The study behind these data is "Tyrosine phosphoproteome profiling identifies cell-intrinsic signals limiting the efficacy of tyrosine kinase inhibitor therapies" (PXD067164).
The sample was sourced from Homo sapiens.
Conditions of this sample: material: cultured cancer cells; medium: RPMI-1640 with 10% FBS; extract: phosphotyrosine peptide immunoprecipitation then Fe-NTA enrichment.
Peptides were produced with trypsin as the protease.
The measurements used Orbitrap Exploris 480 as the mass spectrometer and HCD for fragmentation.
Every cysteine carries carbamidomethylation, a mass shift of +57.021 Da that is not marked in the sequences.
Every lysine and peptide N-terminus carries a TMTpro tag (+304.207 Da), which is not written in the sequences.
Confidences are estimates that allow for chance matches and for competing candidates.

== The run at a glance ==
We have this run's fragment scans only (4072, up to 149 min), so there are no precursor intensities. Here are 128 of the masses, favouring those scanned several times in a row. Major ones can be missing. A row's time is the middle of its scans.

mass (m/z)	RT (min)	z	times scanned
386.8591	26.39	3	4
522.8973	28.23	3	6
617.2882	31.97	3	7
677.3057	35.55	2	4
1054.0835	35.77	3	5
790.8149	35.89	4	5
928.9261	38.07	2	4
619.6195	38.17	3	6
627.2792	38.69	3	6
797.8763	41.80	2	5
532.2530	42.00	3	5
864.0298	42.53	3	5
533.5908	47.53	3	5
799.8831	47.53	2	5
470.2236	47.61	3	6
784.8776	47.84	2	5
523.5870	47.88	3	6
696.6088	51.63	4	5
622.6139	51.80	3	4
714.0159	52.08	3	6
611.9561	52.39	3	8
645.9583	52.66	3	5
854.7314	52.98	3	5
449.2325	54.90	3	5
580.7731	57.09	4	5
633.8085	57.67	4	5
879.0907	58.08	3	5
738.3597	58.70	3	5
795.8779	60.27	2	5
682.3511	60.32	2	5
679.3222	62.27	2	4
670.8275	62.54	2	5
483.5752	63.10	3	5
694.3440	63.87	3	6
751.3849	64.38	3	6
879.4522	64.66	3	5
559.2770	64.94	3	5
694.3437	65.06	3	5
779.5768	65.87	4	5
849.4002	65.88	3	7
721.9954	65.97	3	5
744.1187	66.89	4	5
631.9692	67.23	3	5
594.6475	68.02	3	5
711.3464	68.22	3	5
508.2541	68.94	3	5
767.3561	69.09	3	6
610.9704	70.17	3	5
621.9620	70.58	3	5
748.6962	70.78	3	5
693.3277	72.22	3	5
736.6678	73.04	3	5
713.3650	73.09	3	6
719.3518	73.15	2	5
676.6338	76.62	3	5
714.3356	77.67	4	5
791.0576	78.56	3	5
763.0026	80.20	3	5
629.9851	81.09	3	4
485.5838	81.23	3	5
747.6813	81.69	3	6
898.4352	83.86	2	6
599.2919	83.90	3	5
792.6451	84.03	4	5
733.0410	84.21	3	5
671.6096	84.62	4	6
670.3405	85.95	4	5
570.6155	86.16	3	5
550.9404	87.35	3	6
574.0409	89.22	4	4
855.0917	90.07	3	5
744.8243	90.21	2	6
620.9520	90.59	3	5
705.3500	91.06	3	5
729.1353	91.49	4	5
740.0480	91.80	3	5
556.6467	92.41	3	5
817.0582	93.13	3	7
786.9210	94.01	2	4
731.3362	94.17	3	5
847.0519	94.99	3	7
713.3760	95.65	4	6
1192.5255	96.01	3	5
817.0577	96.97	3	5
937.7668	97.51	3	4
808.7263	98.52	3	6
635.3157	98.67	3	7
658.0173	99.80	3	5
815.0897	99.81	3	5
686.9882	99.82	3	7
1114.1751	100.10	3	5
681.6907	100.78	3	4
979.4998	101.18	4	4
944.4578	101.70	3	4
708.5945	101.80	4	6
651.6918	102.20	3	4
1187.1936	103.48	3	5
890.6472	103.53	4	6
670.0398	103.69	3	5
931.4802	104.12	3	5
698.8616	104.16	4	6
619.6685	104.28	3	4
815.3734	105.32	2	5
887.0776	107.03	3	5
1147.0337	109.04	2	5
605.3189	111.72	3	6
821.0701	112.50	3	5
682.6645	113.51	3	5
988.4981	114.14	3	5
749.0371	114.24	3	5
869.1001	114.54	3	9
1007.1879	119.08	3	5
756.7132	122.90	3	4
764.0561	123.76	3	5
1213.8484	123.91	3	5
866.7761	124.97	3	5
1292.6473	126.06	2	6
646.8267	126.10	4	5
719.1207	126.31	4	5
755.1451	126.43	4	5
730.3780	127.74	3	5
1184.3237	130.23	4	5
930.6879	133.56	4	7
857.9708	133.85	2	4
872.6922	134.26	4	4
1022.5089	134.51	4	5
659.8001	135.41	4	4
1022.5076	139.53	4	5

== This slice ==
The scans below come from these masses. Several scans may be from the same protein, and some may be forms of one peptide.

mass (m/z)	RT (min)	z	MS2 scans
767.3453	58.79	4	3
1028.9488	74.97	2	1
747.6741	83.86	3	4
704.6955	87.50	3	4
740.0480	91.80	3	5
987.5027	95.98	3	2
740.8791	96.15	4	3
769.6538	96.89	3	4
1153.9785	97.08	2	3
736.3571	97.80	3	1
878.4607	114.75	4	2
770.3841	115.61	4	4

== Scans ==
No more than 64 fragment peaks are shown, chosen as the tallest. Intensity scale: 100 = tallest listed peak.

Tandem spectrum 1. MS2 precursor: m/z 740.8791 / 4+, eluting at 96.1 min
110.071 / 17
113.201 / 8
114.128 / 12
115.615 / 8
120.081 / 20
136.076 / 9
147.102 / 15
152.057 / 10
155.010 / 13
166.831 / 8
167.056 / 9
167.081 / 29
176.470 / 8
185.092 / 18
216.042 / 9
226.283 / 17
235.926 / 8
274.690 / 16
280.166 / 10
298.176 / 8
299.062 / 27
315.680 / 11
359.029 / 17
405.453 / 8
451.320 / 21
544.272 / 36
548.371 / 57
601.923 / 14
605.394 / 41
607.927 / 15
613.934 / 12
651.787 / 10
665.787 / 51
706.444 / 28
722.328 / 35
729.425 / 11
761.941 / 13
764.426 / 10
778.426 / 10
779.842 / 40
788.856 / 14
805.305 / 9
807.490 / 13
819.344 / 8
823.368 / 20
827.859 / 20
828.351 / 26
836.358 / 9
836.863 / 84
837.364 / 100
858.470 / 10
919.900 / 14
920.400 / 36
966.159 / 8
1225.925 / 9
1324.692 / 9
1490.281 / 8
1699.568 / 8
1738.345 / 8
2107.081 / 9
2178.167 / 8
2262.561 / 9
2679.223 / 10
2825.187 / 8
Matched peaks:
immonium H 110.071
immonium Y 136.076
internal PS-H2O 167.081
internal PS 185.092
immonium Y(ph) 216.042
y2^2+ 274.690
internal PSL-H2O 280.166
internal PSL 298.176
b3^2+ 315.680
y1 451.320
b7^2+ 544.272
y2 548.371
y3 605.394
b8^2+ 665.787
y4 706.444
b9^2+ 722.328
b4 729.425
b10^2+ 779.842
y5 807.490
b11-H2O^2+ 827.859
b11-NH3^2+ 828.351
b11^2+ 836.863
b11^2+ M+1 837.364
b5 858.470
b13-H2O^2+ 919.900
b13-NH3^2+ 920.400
Putative peptide: TSHVENDY[+79.9663]IDNPSLALTTGPK (very strong, 99%)
Source protein: Protein sprouty homolog 4 (SPRY4, Q9C004)

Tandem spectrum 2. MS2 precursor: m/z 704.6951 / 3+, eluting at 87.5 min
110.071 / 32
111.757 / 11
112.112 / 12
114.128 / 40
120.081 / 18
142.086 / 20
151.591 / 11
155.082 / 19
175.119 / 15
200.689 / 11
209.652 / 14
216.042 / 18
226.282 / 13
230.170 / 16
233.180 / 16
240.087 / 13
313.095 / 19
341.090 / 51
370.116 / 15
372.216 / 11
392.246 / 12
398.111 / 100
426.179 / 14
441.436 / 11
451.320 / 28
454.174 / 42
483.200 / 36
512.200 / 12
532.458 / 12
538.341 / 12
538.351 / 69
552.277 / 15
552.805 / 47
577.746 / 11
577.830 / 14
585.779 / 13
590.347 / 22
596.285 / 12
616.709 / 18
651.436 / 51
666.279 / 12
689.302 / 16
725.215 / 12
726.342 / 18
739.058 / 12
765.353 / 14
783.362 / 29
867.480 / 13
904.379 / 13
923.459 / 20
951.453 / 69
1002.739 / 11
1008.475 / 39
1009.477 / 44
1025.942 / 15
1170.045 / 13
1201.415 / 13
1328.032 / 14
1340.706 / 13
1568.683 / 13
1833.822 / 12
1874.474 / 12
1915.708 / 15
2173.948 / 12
Matched peaks:
immonium Y(ph) 216.042
b1 392.246
internal GPY[+79.9663] 398.111
y1 451.320
internal PY[+79.9663]L 454.174
y2 538.351
b2 552.277
y6^2+ 552.805
y3 651.436
b4 726.342
b5-H2O 765.353
b5 783.362
a7 923.459
b7 951.453
b8 1008.475
b8 M+1 1009.477
Putative peptide: SCSSGPAGPY[+79.9663]LLSK (very strong, 99%)
Source protein: Pleckstrin homology domain-containing family N member 1 (PLEKHN1, Q494U1)

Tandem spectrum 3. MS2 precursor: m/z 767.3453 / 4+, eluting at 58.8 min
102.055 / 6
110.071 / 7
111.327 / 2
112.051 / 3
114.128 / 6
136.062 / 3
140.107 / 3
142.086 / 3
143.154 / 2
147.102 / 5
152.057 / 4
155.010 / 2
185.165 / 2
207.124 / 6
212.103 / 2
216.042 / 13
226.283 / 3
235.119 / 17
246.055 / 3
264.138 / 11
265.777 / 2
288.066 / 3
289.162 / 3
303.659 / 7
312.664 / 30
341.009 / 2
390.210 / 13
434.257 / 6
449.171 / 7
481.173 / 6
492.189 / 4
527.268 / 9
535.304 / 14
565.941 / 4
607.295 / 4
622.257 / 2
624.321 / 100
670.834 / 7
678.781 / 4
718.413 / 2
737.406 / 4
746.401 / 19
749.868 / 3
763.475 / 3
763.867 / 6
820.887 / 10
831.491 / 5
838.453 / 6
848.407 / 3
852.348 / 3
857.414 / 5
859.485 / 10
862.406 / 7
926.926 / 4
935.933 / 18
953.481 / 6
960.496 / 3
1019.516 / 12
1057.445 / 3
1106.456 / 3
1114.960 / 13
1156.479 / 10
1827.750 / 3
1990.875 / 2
Matched peaks:
immonium E 102.055
immonium H 110.071
internal PH-CO 207.124
internal PN 212.103
immonium Y(ph) 216.042
internal PH 235.119
y4^2+ 264.138
y2 289.162
y5-H2O^2+ 303.659
y5^2+ 312.664
y3 390.210
b1 434.257
y4 527.268
b2 535.304
y5-NH3 607.295
internal PHSGEN 622.257
y5 624.321
b9^2+ 670.834
y6 737.406
b4 746.401
b11^2+ 763.867
b12^2+ 820.887
a5 831.491
y7 838.453
b5 859.485
b13-H2O^2+ 862.406
b14-H2O^2+ 926.926
b14^2+ 935.933
y8 953.481
b6 1019.516
b15^2+ 1057.445
b16-NH3^2+ 1106.456
b16^2+ 1114.960
b17-H2O^2+ 1156.479
Putative peptide: ETPNICPHSGENTEY[+79.9663]DTIPHTNR (strong, 85%); or ETPNICPHSGENT[+79.9663]EYDTIPHTNR (very weak, 10%)
Source protein: SLAM family member 7 (SLAMF7, Q9NQ25)

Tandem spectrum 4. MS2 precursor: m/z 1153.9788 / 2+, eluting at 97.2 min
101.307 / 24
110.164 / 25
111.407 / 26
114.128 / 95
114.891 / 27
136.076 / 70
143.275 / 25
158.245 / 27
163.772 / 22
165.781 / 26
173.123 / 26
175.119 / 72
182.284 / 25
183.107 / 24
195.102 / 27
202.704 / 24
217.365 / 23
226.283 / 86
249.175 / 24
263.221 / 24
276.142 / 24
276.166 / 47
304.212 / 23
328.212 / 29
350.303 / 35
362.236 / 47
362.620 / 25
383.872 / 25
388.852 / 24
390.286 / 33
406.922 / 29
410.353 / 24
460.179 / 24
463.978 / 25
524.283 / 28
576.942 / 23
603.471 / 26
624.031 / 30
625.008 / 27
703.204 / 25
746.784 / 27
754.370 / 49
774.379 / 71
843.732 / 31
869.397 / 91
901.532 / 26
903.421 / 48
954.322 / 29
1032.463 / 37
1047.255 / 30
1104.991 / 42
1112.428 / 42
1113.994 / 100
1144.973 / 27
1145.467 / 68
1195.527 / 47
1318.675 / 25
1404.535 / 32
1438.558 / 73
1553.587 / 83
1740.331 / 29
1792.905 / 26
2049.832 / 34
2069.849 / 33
Matched peaks:
immonium Y 136.076
y1 175.119
y2 276.166
b1 362.236
y4 524.283
b4 754.370
y6 774.379
b5 869.397
y7 903.421
y8 1032.463
precursor-H3PO4^2+ 1104.991
b6 1112.428
precursor-H2O^2+ 1144.973
precursor-NH3^2+ 1145.467
y9 1195.527
b8 1404.535
y10 1438.558
y11 1553.587
Putative peptide: GYNDDY[+79.9663]YEESYFTTR (very strong, 99%)
Source protein: Emerin (EMD, P50402)

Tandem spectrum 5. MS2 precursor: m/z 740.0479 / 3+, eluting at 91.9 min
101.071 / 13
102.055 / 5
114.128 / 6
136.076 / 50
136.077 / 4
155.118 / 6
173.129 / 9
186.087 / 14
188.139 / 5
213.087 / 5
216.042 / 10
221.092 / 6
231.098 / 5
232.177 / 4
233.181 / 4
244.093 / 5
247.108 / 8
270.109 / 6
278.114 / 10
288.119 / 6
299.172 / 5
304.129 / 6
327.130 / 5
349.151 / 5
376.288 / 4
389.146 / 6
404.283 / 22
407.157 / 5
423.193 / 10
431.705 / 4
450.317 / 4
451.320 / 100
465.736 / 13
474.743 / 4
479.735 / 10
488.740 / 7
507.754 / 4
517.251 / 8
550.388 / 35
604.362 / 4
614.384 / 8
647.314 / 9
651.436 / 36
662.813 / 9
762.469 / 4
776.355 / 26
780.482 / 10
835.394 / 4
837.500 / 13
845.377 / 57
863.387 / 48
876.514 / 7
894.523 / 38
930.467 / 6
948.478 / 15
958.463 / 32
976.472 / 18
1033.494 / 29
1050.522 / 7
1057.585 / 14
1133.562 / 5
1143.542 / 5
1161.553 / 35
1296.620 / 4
Matched peaks:
immonium Q 101.071
immonium E 102.055
immonium Y 136.076
internal GQ 186.087
internal ET-H2O 213.087
immonium Y(ph) 216.042
internal YG 221.092
internal ET 231.098
internal GGE 244.093
internal GET-H2O 270.109
internal YGG 278.114
internal GET 288.119
internal IGQ 299.172
internal GQY 349.151
a1 376.288
b1 404.283
internal YGGE 407.157
y1 451.320
y2 550.388
b2 647.314
y3 651.436
y4-H2O 762.469
b3 776.355
y4 780.482
a4 835.394
y5 837.500
b4-H2O 845.377
b4 863.387
y6-H2O 876.514
y6 894.523
a5 948.478
b5-H2O 958.463
b5 976.472
b6 1033.494
y7 1057.585
a7 1133.562
b7-H2O 1143.542
b7 1161.553
Putative peptide: VY[+79.9663]ESIGQYGGETVK (very strong, 99%)
Source protein: Protein PALS1 (PALS1, Q8N3R9)

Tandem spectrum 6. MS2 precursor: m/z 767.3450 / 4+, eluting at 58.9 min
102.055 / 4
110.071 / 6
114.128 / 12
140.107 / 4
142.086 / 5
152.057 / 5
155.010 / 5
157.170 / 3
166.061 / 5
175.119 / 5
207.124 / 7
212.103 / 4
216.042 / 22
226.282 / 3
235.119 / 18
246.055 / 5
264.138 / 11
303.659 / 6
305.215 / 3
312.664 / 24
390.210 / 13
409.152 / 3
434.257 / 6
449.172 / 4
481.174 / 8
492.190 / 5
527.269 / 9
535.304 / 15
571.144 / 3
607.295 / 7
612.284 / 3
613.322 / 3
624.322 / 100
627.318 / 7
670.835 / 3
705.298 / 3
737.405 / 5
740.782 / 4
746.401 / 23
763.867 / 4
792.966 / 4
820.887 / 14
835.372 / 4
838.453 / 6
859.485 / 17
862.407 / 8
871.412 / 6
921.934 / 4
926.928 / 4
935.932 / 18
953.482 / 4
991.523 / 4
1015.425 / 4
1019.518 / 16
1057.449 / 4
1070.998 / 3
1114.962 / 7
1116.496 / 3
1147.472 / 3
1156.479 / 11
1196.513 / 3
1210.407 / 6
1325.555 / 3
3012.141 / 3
The same precursor as scan 3 and at about the same time. The peaks in common include that scan's y3, y4, y4^2+, y5, y5^2+, y6, y7 and y8.
Matched peaks:
immonium E 102.055
immonium H 110.071
y1 175.119
internal PH-CO 207.124
internal PN 212.103
immonium Y(ph) 216.042
internal PH 235.119
y4^2+ 264.138
y5-H2O^2+ 303.659
cleaved tag 305.215
y5^2+ 312.664
y3 390.210
b1 434.257
y4 527.269
b2 535.304
y5-NH3 607.295
y5 624.322
b8^2+ 627.318
b9^2+ 670.835
y11-NH3^2+ 705.298
y6 737.405
b4 746.401
b11^2+ 763.867
b12^2+ 820.887
y7 838.453
b5 859.485
b13-H2O^2+ 862.407
b13^2+ 871.412
b14-H2O^2+ 926.928
b14^2+ 935.932
y8 953.482
a6 991.523
y17-H2O^2+ 1015.425
b6 1019.518
b15^2+ 1057.449
b16^2+ 1114.962
b17-H2O^2+ 1156.479
y9 1196.513
y10 1325.555
Putative peptide: ETPNICPHSGENTEY[+79.9663]DTIPHTNR (very strong, 99%)
Source protein: SLAM family member 7 (SLAMF7, Q9NQ25)

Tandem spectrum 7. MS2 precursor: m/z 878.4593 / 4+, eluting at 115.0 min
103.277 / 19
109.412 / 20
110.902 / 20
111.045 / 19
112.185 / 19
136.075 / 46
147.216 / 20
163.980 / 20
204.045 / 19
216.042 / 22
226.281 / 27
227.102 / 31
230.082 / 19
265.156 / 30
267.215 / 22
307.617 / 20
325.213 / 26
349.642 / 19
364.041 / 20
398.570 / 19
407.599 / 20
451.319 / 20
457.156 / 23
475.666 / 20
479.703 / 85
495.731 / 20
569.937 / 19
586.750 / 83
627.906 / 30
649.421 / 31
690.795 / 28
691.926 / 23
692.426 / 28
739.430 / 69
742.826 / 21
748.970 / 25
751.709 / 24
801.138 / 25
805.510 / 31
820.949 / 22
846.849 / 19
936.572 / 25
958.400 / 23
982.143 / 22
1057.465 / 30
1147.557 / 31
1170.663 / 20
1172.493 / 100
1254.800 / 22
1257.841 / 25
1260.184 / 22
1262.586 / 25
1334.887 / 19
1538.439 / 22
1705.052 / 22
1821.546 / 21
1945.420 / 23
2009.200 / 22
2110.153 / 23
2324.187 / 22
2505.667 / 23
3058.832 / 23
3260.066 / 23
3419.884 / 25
Matched peaks:
immonium Y 136.075
immonium Y(ph) 216.042
b2^2+ 265.156
y1 451.319
b5^2+ 479.703
b7^2+ 586.750
y6^2+ 627.906
b9-H2O^2+ 690.795
y7^2+ 692.426
y8^2+ 748.970
y9^2+ 805.510
b5 958.400
b6 1057.465
b7 1172.493
y6 1254.800
Putative peptide: SHY[+79.9663]ADVDPENQNFLLESNLGKK (strong, 90%)
Source protein: Sodium-coupled neutral amino acid symporter 2 (SLC38A2, Q96QD8)

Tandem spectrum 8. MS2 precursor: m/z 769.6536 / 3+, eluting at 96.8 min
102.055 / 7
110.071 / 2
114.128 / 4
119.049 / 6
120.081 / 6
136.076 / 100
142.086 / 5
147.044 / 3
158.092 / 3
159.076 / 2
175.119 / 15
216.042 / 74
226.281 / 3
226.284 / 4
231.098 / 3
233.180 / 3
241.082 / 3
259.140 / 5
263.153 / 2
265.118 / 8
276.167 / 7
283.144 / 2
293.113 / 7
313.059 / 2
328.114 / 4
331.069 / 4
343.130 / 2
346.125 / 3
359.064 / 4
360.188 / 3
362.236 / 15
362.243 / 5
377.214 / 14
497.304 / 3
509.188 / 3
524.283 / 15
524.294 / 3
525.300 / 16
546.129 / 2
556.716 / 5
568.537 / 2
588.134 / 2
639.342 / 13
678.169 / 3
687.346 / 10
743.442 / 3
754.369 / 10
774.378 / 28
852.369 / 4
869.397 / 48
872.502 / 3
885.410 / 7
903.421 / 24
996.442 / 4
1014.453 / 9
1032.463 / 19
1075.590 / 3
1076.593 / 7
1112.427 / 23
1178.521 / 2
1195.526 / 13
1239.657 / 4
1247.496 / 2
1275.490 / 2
Same neutral mass as scan 4, at another charge and at about the same time. The peaks in common include scan 4's b6, y1, y2, y4, y6, y7, y8 and y9.
Matched peaks:
immonium E 102.055
immonium F 120.081
immonium Y 136.076
y1-NH3 158.092
y1 175.119
immonium Y(ph) 216.042
y2-NH3 259.140
internal YE-CO 265.118
y2 276.167
internal YE 293.113
internal EES-H2O 328.114
internal DY[+79.9663]-CO 331.069
internal EES 346.125
internal DY[+79.9663] 359.064
y3-NH3 360.188
b1 362.236
y3 377.214
a2 497.304
internal YEES 509.188
y4 524.283
b2 525.300
internal NDDY[+79.9663] 588.134
b3 639.342
y5 687.346
b4 754.369
y6 774.378
b5-NH3 852.369
b5 869.397
y7-H2O 885.410
y7 903.421
y8-H2O 1014.453
y8 1032.463
b6 1112.427
y9 1195.526
a7 1247.496
b7 1275.490
Putative peptide: GYNDDY[+79.9663]YEESYFTTR (very strong, 99%)
Source protein: Emerin (EMD, P50402)

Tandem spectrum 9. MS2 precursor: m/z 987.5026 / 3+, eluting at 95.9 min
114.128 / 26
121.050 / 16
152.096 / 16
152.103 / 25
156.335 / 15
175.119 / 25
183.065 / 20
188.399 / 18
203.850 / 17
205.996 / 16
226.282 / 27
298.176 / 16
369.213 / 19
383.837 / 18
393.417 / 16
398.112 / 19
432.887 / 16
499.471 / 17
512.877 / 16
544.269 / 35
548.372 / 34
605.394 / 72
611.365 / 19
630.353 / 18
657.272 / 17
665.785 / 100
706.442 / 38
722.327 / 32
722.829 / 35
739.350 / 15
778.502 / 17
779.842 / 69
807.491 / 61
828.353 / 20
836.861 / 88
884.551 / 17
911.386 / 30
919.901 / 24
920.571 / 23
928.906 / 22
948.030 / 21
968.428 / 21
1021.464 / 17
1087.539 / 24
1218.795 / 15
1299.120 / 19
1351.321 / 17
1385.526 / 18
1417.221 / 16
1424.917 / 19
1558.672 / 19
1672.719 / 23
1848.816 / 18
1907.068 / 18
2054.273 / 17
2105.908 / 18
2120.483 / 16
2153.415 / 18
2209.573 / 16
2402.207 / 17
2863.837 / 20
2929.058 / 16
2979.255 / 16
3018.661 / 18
The same neutral mass as scan 1, at another charge and at about the same time. Recurring here: scan 1's b8^2+, b9^2+, b10^2+, b11^2+, y2, y3, y4 and y5.
Matched peaks:
internal PSL 298.176
internal PSLA 369.213
b7^2+ 544.269
y2 548.372
y3 605.394
b3 630.353
b8-NH3^2+ 657.272
b8^2+ 665.785
y4 706.442
b9^2+ 722.327
b9^2+ M+1 722.829
b10^2+ 779.842
y5 807.491
b11-NH3^2+ 828.353
b11^2+ 836.861
b13-H2O^2+ 919.901
y6 920.571
b13^2+ 928.906
b7 1087.539
b10 1558.672
b11 1672.719
Putative peptide: TSHVENDY[+79.9663]IDNPSLALTTGPK (very strong, 99%)
Source protein: Protein sprouty homolog 4 (SPRY4, Q9C004)

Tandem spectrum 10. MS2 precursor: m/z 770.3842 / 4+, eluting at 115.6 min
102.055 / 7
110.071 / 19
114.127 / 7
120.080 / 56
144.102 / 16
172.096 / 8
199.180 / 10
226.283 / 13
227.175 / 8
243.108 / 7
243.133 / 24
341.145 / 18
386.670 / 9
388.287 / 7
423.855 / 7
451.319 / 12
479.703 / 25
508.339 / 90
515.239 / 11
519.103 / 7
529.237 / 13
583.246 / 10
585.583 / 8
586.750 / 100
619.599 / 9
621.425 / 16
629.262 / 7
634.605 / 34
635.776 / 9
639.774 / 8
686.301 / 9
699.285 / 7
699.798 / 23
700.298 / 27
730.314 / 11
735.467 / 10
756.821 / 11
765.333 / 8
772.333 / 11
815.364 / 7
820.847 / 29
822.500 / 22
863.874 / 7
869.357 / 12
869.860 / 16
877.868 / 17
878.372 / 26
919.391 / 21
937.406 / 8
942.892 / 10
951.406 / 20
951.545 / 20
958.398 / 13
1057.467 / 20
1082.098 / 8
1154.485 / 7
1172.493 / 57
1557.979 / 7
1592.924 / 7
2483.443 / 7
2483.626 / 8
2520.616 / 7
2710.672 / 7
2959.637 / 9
Relative to scan 7, the neutral mass is about 432.30 Da lighter. Shared peaks include scan 7's b5, b5^2+, b6, b7, b7^2+ and y1. Shifted by that mass: that scan's y6 to 822.500 (y5 here).
Matched peaks:
immonium E 102.055
immonium H 110.071
immonium F 120.080
internal LL-CO 199.180
internal LL 227.175
internal NQ 243.108
internal LE 243.133
internal PEN 341.145
b3^2+ 386.670
y1 451.319
b5^2+ 479.703
y2 508.339
b6^2+ 529.237
internal PENQN 583.246
b7^2+ 586.750
y3 621.425
b9^2+ 699.798
b9^2+ M+1 700.298
internal PENQNF 730.314
y4 735.467
b10^2+ 756.821
b3 772.333
b11^2+ 820.847
y5 822.500
b12-NH3^2+ 869.357
b12-NH3^2+ M+1 869.860
b12^2+ 877.868
b12^2+ M+1 878.372
b13-NH3^2+ 942.892
b13^2+ 951.406
y6 951.545
b5 958.398
b6 1057.467
b7-H2O 1154.485
b7 1172.493
Putative peptide: SHY[+79.9663]ADVDPENQNFLLESNLGK (very strong, 99%)
Source protein: Sodium-coupled neutral amino acid symporter 2 (SLC38A2, Q96QD8)

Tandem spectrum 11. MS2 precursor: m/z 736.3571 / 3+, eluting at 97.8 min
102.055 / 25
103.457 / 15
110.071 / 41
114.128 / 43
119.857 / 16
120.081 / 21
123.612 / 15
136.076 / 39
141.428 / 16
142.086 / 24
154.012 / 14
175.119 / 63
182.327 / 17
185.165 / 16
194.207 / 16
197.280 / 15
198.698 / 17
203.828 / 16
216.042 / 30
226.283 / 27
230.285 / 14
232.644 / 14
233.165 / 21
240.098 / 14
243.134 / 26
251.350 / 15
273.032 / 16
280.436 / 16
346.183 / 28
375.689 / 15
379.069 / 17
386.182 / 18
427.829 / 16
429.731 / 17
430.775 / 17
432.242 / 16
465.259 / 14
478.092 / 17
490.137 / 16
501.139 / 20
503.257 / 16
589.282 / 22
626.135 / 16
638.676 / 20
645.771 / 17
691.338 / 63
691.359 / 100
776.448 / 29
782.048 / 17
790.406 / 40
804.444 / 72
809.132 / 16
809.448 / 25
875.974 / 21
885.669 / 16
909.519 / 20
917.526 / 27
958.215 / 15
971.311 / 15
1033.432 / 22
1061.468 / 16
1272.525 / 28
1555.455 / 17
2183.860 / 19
Matched peaks:
immonium E 102.055
immonium Y 136.076
y1 175.119
immonium Y(ph) 216.042
y3-H2O 386.182
internal EQY[+79.9663] 501.139
y4 503.257
y10^2+ 645.771
y6 691.338
b3 691.359
a4 776.448
y7 790.406
b4 804.444
b5 917.526
y8 1033.432
y10-H2O 1272.525
Putative peptide: EQELLEQY[+79.9663]VSTVNDR (very strong, 99%)
Source protein: MICAL-like protein 2 (MICALL2, Q8IY33)

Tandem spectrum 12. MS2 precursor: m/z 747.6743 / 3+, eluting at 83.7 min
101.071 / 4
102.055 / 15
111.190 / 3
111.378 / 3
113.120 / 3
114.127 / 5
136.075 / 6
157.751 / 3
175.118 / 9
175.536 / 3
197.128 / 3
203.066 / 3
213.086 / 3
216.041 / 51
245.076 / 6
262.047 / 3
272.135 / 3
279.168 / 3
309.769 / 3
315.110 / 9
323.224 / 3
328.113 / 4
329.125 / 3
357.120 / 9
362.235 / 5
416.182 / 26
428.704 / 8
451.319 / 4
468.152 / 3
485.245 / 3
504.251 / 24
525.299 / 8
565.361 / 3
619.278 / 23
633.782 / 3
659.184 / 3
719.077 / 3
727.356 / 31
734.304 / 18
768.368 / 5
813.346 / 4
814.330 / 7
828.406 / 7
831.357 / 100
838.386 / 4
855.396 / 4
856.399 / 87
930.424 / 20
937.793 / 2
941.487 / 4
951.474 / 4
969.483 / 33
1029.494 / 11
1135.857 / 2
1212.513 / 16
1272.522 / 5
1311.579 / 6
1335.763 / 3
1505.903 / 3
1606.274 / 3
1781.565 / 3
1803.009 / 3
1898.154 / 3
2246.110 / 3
Matched peaks:
immonium Q 101.071
immonium E 102.055
immonium Y 136.075
y1 175.118
internal VP 197.128
internal SD 203.066
internal PD 213.086
immonium Y(ph) 216.041
internal DE 245.076
y2-NH3 272.135
internal PDD 328.113
internal IY[+79.9663]-CO 329.125
internal IY[+79.9663] 357.120
b1 362.235
y7^2+ 416.182
y4 504.251
b2 525.299
y5 619.278
b4 727.356
y6 734.304
y7-H2O 813.346
y7-NH3 814.330
a5 828.406
y7 831.357
b5-H2O 838.386
b5 856.399
y8 930.424
a6 941.487
b6-H2O 951.474
b6 969.483
y9 1029.494
b7 1212.513
y10 1272.522
b8 1311.579
Putative peptide: GYSDEIY[+79.9663]VVPDDSQNR (very strong, 99%)
Source protein: Rho GTPase-activating protein 5 (ARHGAP5, Q13017)

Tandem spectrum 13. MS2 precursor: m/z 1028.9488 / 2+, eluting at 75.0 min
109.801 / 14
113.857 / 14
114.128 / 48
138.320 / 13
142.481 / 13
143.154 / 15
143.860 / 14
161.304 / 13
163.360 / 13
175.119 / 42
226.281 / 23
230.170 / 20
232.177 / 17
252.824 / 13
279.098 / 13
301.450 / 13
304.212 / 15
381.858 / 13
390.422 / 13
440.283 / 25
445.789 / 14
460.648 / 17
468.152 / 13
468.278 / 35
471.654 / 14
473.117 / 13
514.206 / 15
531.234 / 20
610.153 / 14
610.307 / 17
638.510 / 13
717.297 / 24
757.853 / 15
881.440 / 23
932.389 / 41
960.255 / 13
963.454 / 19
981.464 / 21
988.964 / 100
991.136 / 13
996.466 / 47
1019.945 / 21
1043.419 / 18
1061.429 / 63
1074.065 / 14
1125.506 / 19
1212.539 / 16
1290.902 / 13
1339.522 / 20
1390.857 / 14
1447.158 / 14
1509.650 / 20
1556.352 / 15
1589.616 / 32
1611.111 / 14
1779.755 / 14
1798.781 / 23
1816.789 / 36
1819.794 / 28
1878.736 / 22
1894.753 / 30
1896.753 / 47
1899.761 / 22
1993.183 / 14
Matched peaks:
y1 175.119
a1 440.283
b1 468.278
y3-NH3 514.206
y3 531.234
y5 717.297
b4 881.440
y7 932.389
b5 996.466
precursor-H2O^2+ 1019.945
y8-H2O 1043.419
y8 1061.429
b6 1125.506
b7 1212.539
y10 1339.522
y12 1589.616
Putative peptide: YSYYDESQGEIY[+79.9663]R (very strong, 99%)
Source protein: Protein MEMO1 (MEMO1, Q9Y316)

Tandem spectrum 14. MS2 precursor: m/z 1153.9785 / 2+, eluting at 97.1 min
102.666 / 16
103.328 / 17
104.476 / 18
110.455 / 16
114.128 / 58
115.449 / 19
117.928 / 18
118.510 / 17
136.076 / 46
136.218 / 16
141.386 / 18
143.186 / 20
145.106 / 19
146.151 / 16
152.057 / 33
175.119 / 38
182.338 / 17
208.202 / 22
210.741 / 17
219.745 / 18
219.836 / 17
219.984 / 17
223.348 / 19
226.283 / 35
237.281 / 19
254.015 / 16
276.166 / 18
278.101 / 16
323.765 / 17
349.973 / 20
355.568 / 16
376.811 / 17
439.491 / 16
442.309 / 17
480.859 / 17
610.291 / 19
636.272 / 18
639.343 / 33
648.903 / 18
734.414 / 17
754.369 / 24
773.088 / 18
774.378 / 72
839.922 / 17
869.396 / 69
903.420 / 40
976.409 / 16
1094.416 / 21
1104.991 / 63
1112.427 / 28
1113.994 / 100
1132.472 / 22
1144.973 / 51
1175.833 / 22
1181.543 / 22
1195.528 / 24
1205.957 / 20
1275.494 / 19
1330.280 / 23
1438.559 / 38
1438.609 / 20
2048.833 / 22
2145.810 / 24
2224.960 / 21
Same precursor as scan 4 and at about the same time. Shared peaks include scan 4's b5, b6, y1, y2, y6, y7, y9 and y10.
Matched peaks:
immonium Y 136.076
y1 175.119
y2 276.166
b3 639.343
b4 754.369
y6 774.378
b5 869.396
y7 903.420
b6-H2O 1094.416
precursor-H3PO4^2+ 1104.991
b6 1112.427
precursor-H2O^2+ 1144.973
y9 1195.528
b7 1275.494
y10 1438.559
Putative peptide: GYNDDY[+79.9663]YEESYFTTR (very strong, 99%)
Source protein: Emerin (EMD, P50402)

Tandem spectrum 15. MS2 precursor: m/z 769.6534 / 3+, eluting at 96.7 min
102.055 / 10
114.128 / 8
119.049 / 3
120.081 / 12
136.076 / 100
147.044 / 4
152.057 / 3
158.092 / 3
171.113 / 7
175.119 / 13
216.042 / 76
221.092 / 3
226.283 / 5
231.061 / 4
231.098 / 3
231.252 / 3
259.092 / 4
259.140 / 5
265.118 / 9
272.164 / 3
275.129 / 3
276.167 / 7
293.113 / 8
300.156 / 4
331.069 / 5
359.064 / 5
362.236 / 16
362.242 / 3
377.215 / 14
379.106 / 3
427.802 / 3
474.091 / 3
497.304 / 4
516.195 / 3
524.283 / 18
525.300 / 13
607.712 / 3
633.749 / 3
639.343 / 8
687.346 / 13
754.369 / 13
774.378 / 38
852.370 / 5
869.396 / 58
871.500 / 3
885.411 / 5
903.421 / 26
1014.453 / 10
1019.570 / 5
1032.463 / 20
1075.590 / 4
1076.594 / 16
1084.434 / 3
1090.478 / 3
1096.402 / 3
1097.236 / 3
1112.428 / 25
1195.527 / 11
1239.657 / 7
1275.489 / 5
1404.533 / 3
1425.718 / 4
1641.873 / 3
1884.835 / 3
The same precursor as scan 8 and at about the same time. The peaks in common include scan 8's y2, y3, y4, y5, y6, y7, y8 and y9.
Matched peaks:
immonium E 102.055
immonium F 120.081
immonium Y 136.076
y1-NH3 158.092
y1 175.119
immonium Y(ph) 216.042
internal DD 231.061
internal EE-CO 231.098
internal EE 259.092
y2-NH3 259.140
internal YE-CO 265.118
y2 276.167
internal YE 293.113
internal DY[+79.9663]-CO 331.069
internal DY[+79.9663] 359.064
b1 362.236
y3 377.215
internal DDY[+79.9663] 474.091
a2 497.304
y4 524.283
b2 525.300
b3 639.343
y5 687.346
b4 754.369
y6 774.378
b5-NH3 852.370
b5 869.396
y7-H2O 885.411
y7 903.421
y8-H2O 1014.453
y8 1032.463
a6 1084.434
b6 1112.428
y9 1195.527
b7 1275.489
b8 1404.533
Putative peptide: GYNDDY[+79.9663]YEESYFTTR (very strong, 99%)
Source protein: Emerin (EMD, P50402)

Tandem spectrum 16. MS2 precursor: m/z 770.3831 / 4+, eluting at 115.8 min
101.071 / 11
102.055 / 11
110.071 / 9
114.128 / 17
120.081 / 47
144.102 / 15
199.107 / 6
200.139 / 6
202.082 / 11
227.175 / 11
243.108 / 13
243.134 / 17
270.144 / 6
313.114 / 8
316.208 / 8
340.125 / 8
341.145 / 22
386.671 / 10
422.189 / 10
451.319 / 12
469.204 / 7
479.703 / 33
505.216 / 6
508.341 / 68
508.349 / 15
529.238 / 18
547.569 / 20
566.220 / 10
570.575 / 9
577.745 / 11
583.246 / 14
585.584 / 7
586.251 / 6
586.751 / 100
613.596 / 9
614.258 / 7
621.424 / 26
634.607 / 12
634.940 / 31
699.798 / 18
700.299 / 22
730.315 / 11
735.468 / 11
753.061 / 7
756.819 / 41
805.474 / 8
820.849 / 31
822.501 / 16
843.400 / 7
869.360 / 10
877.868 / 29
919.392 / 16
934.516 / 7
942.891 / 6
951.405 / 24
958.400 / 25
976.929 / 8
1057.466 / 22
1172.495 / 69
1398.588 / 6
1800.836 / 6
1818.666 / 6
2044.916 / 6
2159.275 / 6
Same precursor as scan 10 and at about the same time. Shared peaks include scan 10's b11^2+, b12^2+, b13^2+, y1, y2, y3, y4 and y5.
Matched peaks:
immonium Q 101.071
immonium E 102.055
immonium H 110.071
immonium F 120.081
internal SN 202.082
internal LL 227.175
internal NQ 243.108
internal LE 243.134
internal PEN 341.145
b3^2+ 386.671
b4^2+ 422.189
y1 451.319
internal PENQ 469.204
b5^2+ 479.703
y2 508.341
b6^2+ 529.238
b7-H2O^2+ 577.745
internal PENQN 583.246
b7^2+ 586.751
y3 621.424
b9^2+ 699.798
b9^2+ M+1 700.299
internal PENQNF 730.315
y4 735.468
b10^2+ 756.819
y5-NH3 805.474
b11^2+ 820.849
y5 822.501
b12-NH3^2+ 869.360
b12^2+ 877.868
y6-NH3 934.516
b13-NH3^2+ 942.891
b13^2+ 951.405
b5 958.400
b6 1057.466
b7 1172.495
b9 1398.588
Putative peptide: SHY[+79.9663]ADVDPENQNFLLESNLGK (very strong, 99%)
Source protein: Sodium-coupled neutral amino acid symporter 2 (SLC38A2, Q96QD8)

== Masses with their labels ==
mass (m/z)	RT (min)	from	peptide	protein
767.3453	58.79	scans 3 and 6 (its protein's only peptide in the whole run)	ETPNICPHSGENTEY[+79.9663]DTIPHTNR	SLAMF7 (rests on one peptide)
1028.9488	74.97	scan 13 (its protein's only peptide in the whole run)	YSYYDESQGEIY[+79.9663]R	MEMO1 (rests on one peptide)
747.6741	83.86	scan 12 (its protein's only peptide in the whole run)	GYSDEIY[+79.9663]VVPDDSQNR	ARHGAP5 (rests on one peptide)
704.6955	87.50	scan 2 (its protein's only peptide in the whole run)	SCSSGPAGPY[+79.9663]LLSK	PLEKHN1 (rests on one peptide)
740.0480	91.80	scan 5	VY[+79.9663]ESIGQYGGETVK	PALS1
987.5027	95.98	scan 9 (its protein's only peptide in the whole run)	TSHVENDY[+79.9663]IDNPSLALTTGPK	SPRY4 (rests on one peptide)
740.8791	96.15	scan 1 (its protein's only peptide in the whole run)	TSHVENDY[+79.9663]IDNPSLALTTGPK	SPRY4 (rests on one peptide)
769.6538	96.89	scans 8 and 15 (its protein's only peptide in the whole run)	GYNDDY[+79.9663]YEESYFTTR	EMD (rests on one peptide)
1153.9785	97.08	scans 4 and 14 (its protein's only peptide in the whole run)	GYNDDY[+79.9663]YEESYFTTR	EMD (rests on one peptide)
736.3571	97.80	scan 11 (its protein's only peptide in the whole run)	EQELLEQY[+79.9663]VSTVNDR	MICALL2 (rests on one peptide)
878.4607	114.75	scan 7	SHY[+79.9663]ADVDPENQNFLLESNLGKK	SLC38A2
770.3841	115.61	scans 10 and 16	SHY[+79.9663]ADVDPENQNFLLESNLGK	SLC38A2

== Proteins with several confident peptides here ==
- Scans 7, 10 and 16: 2 peptides of Sodium-coupled neutral amino acid symporter 2 (SLC38A2, Q96QD8). These scans cover residues 39-60 of its 506 residues.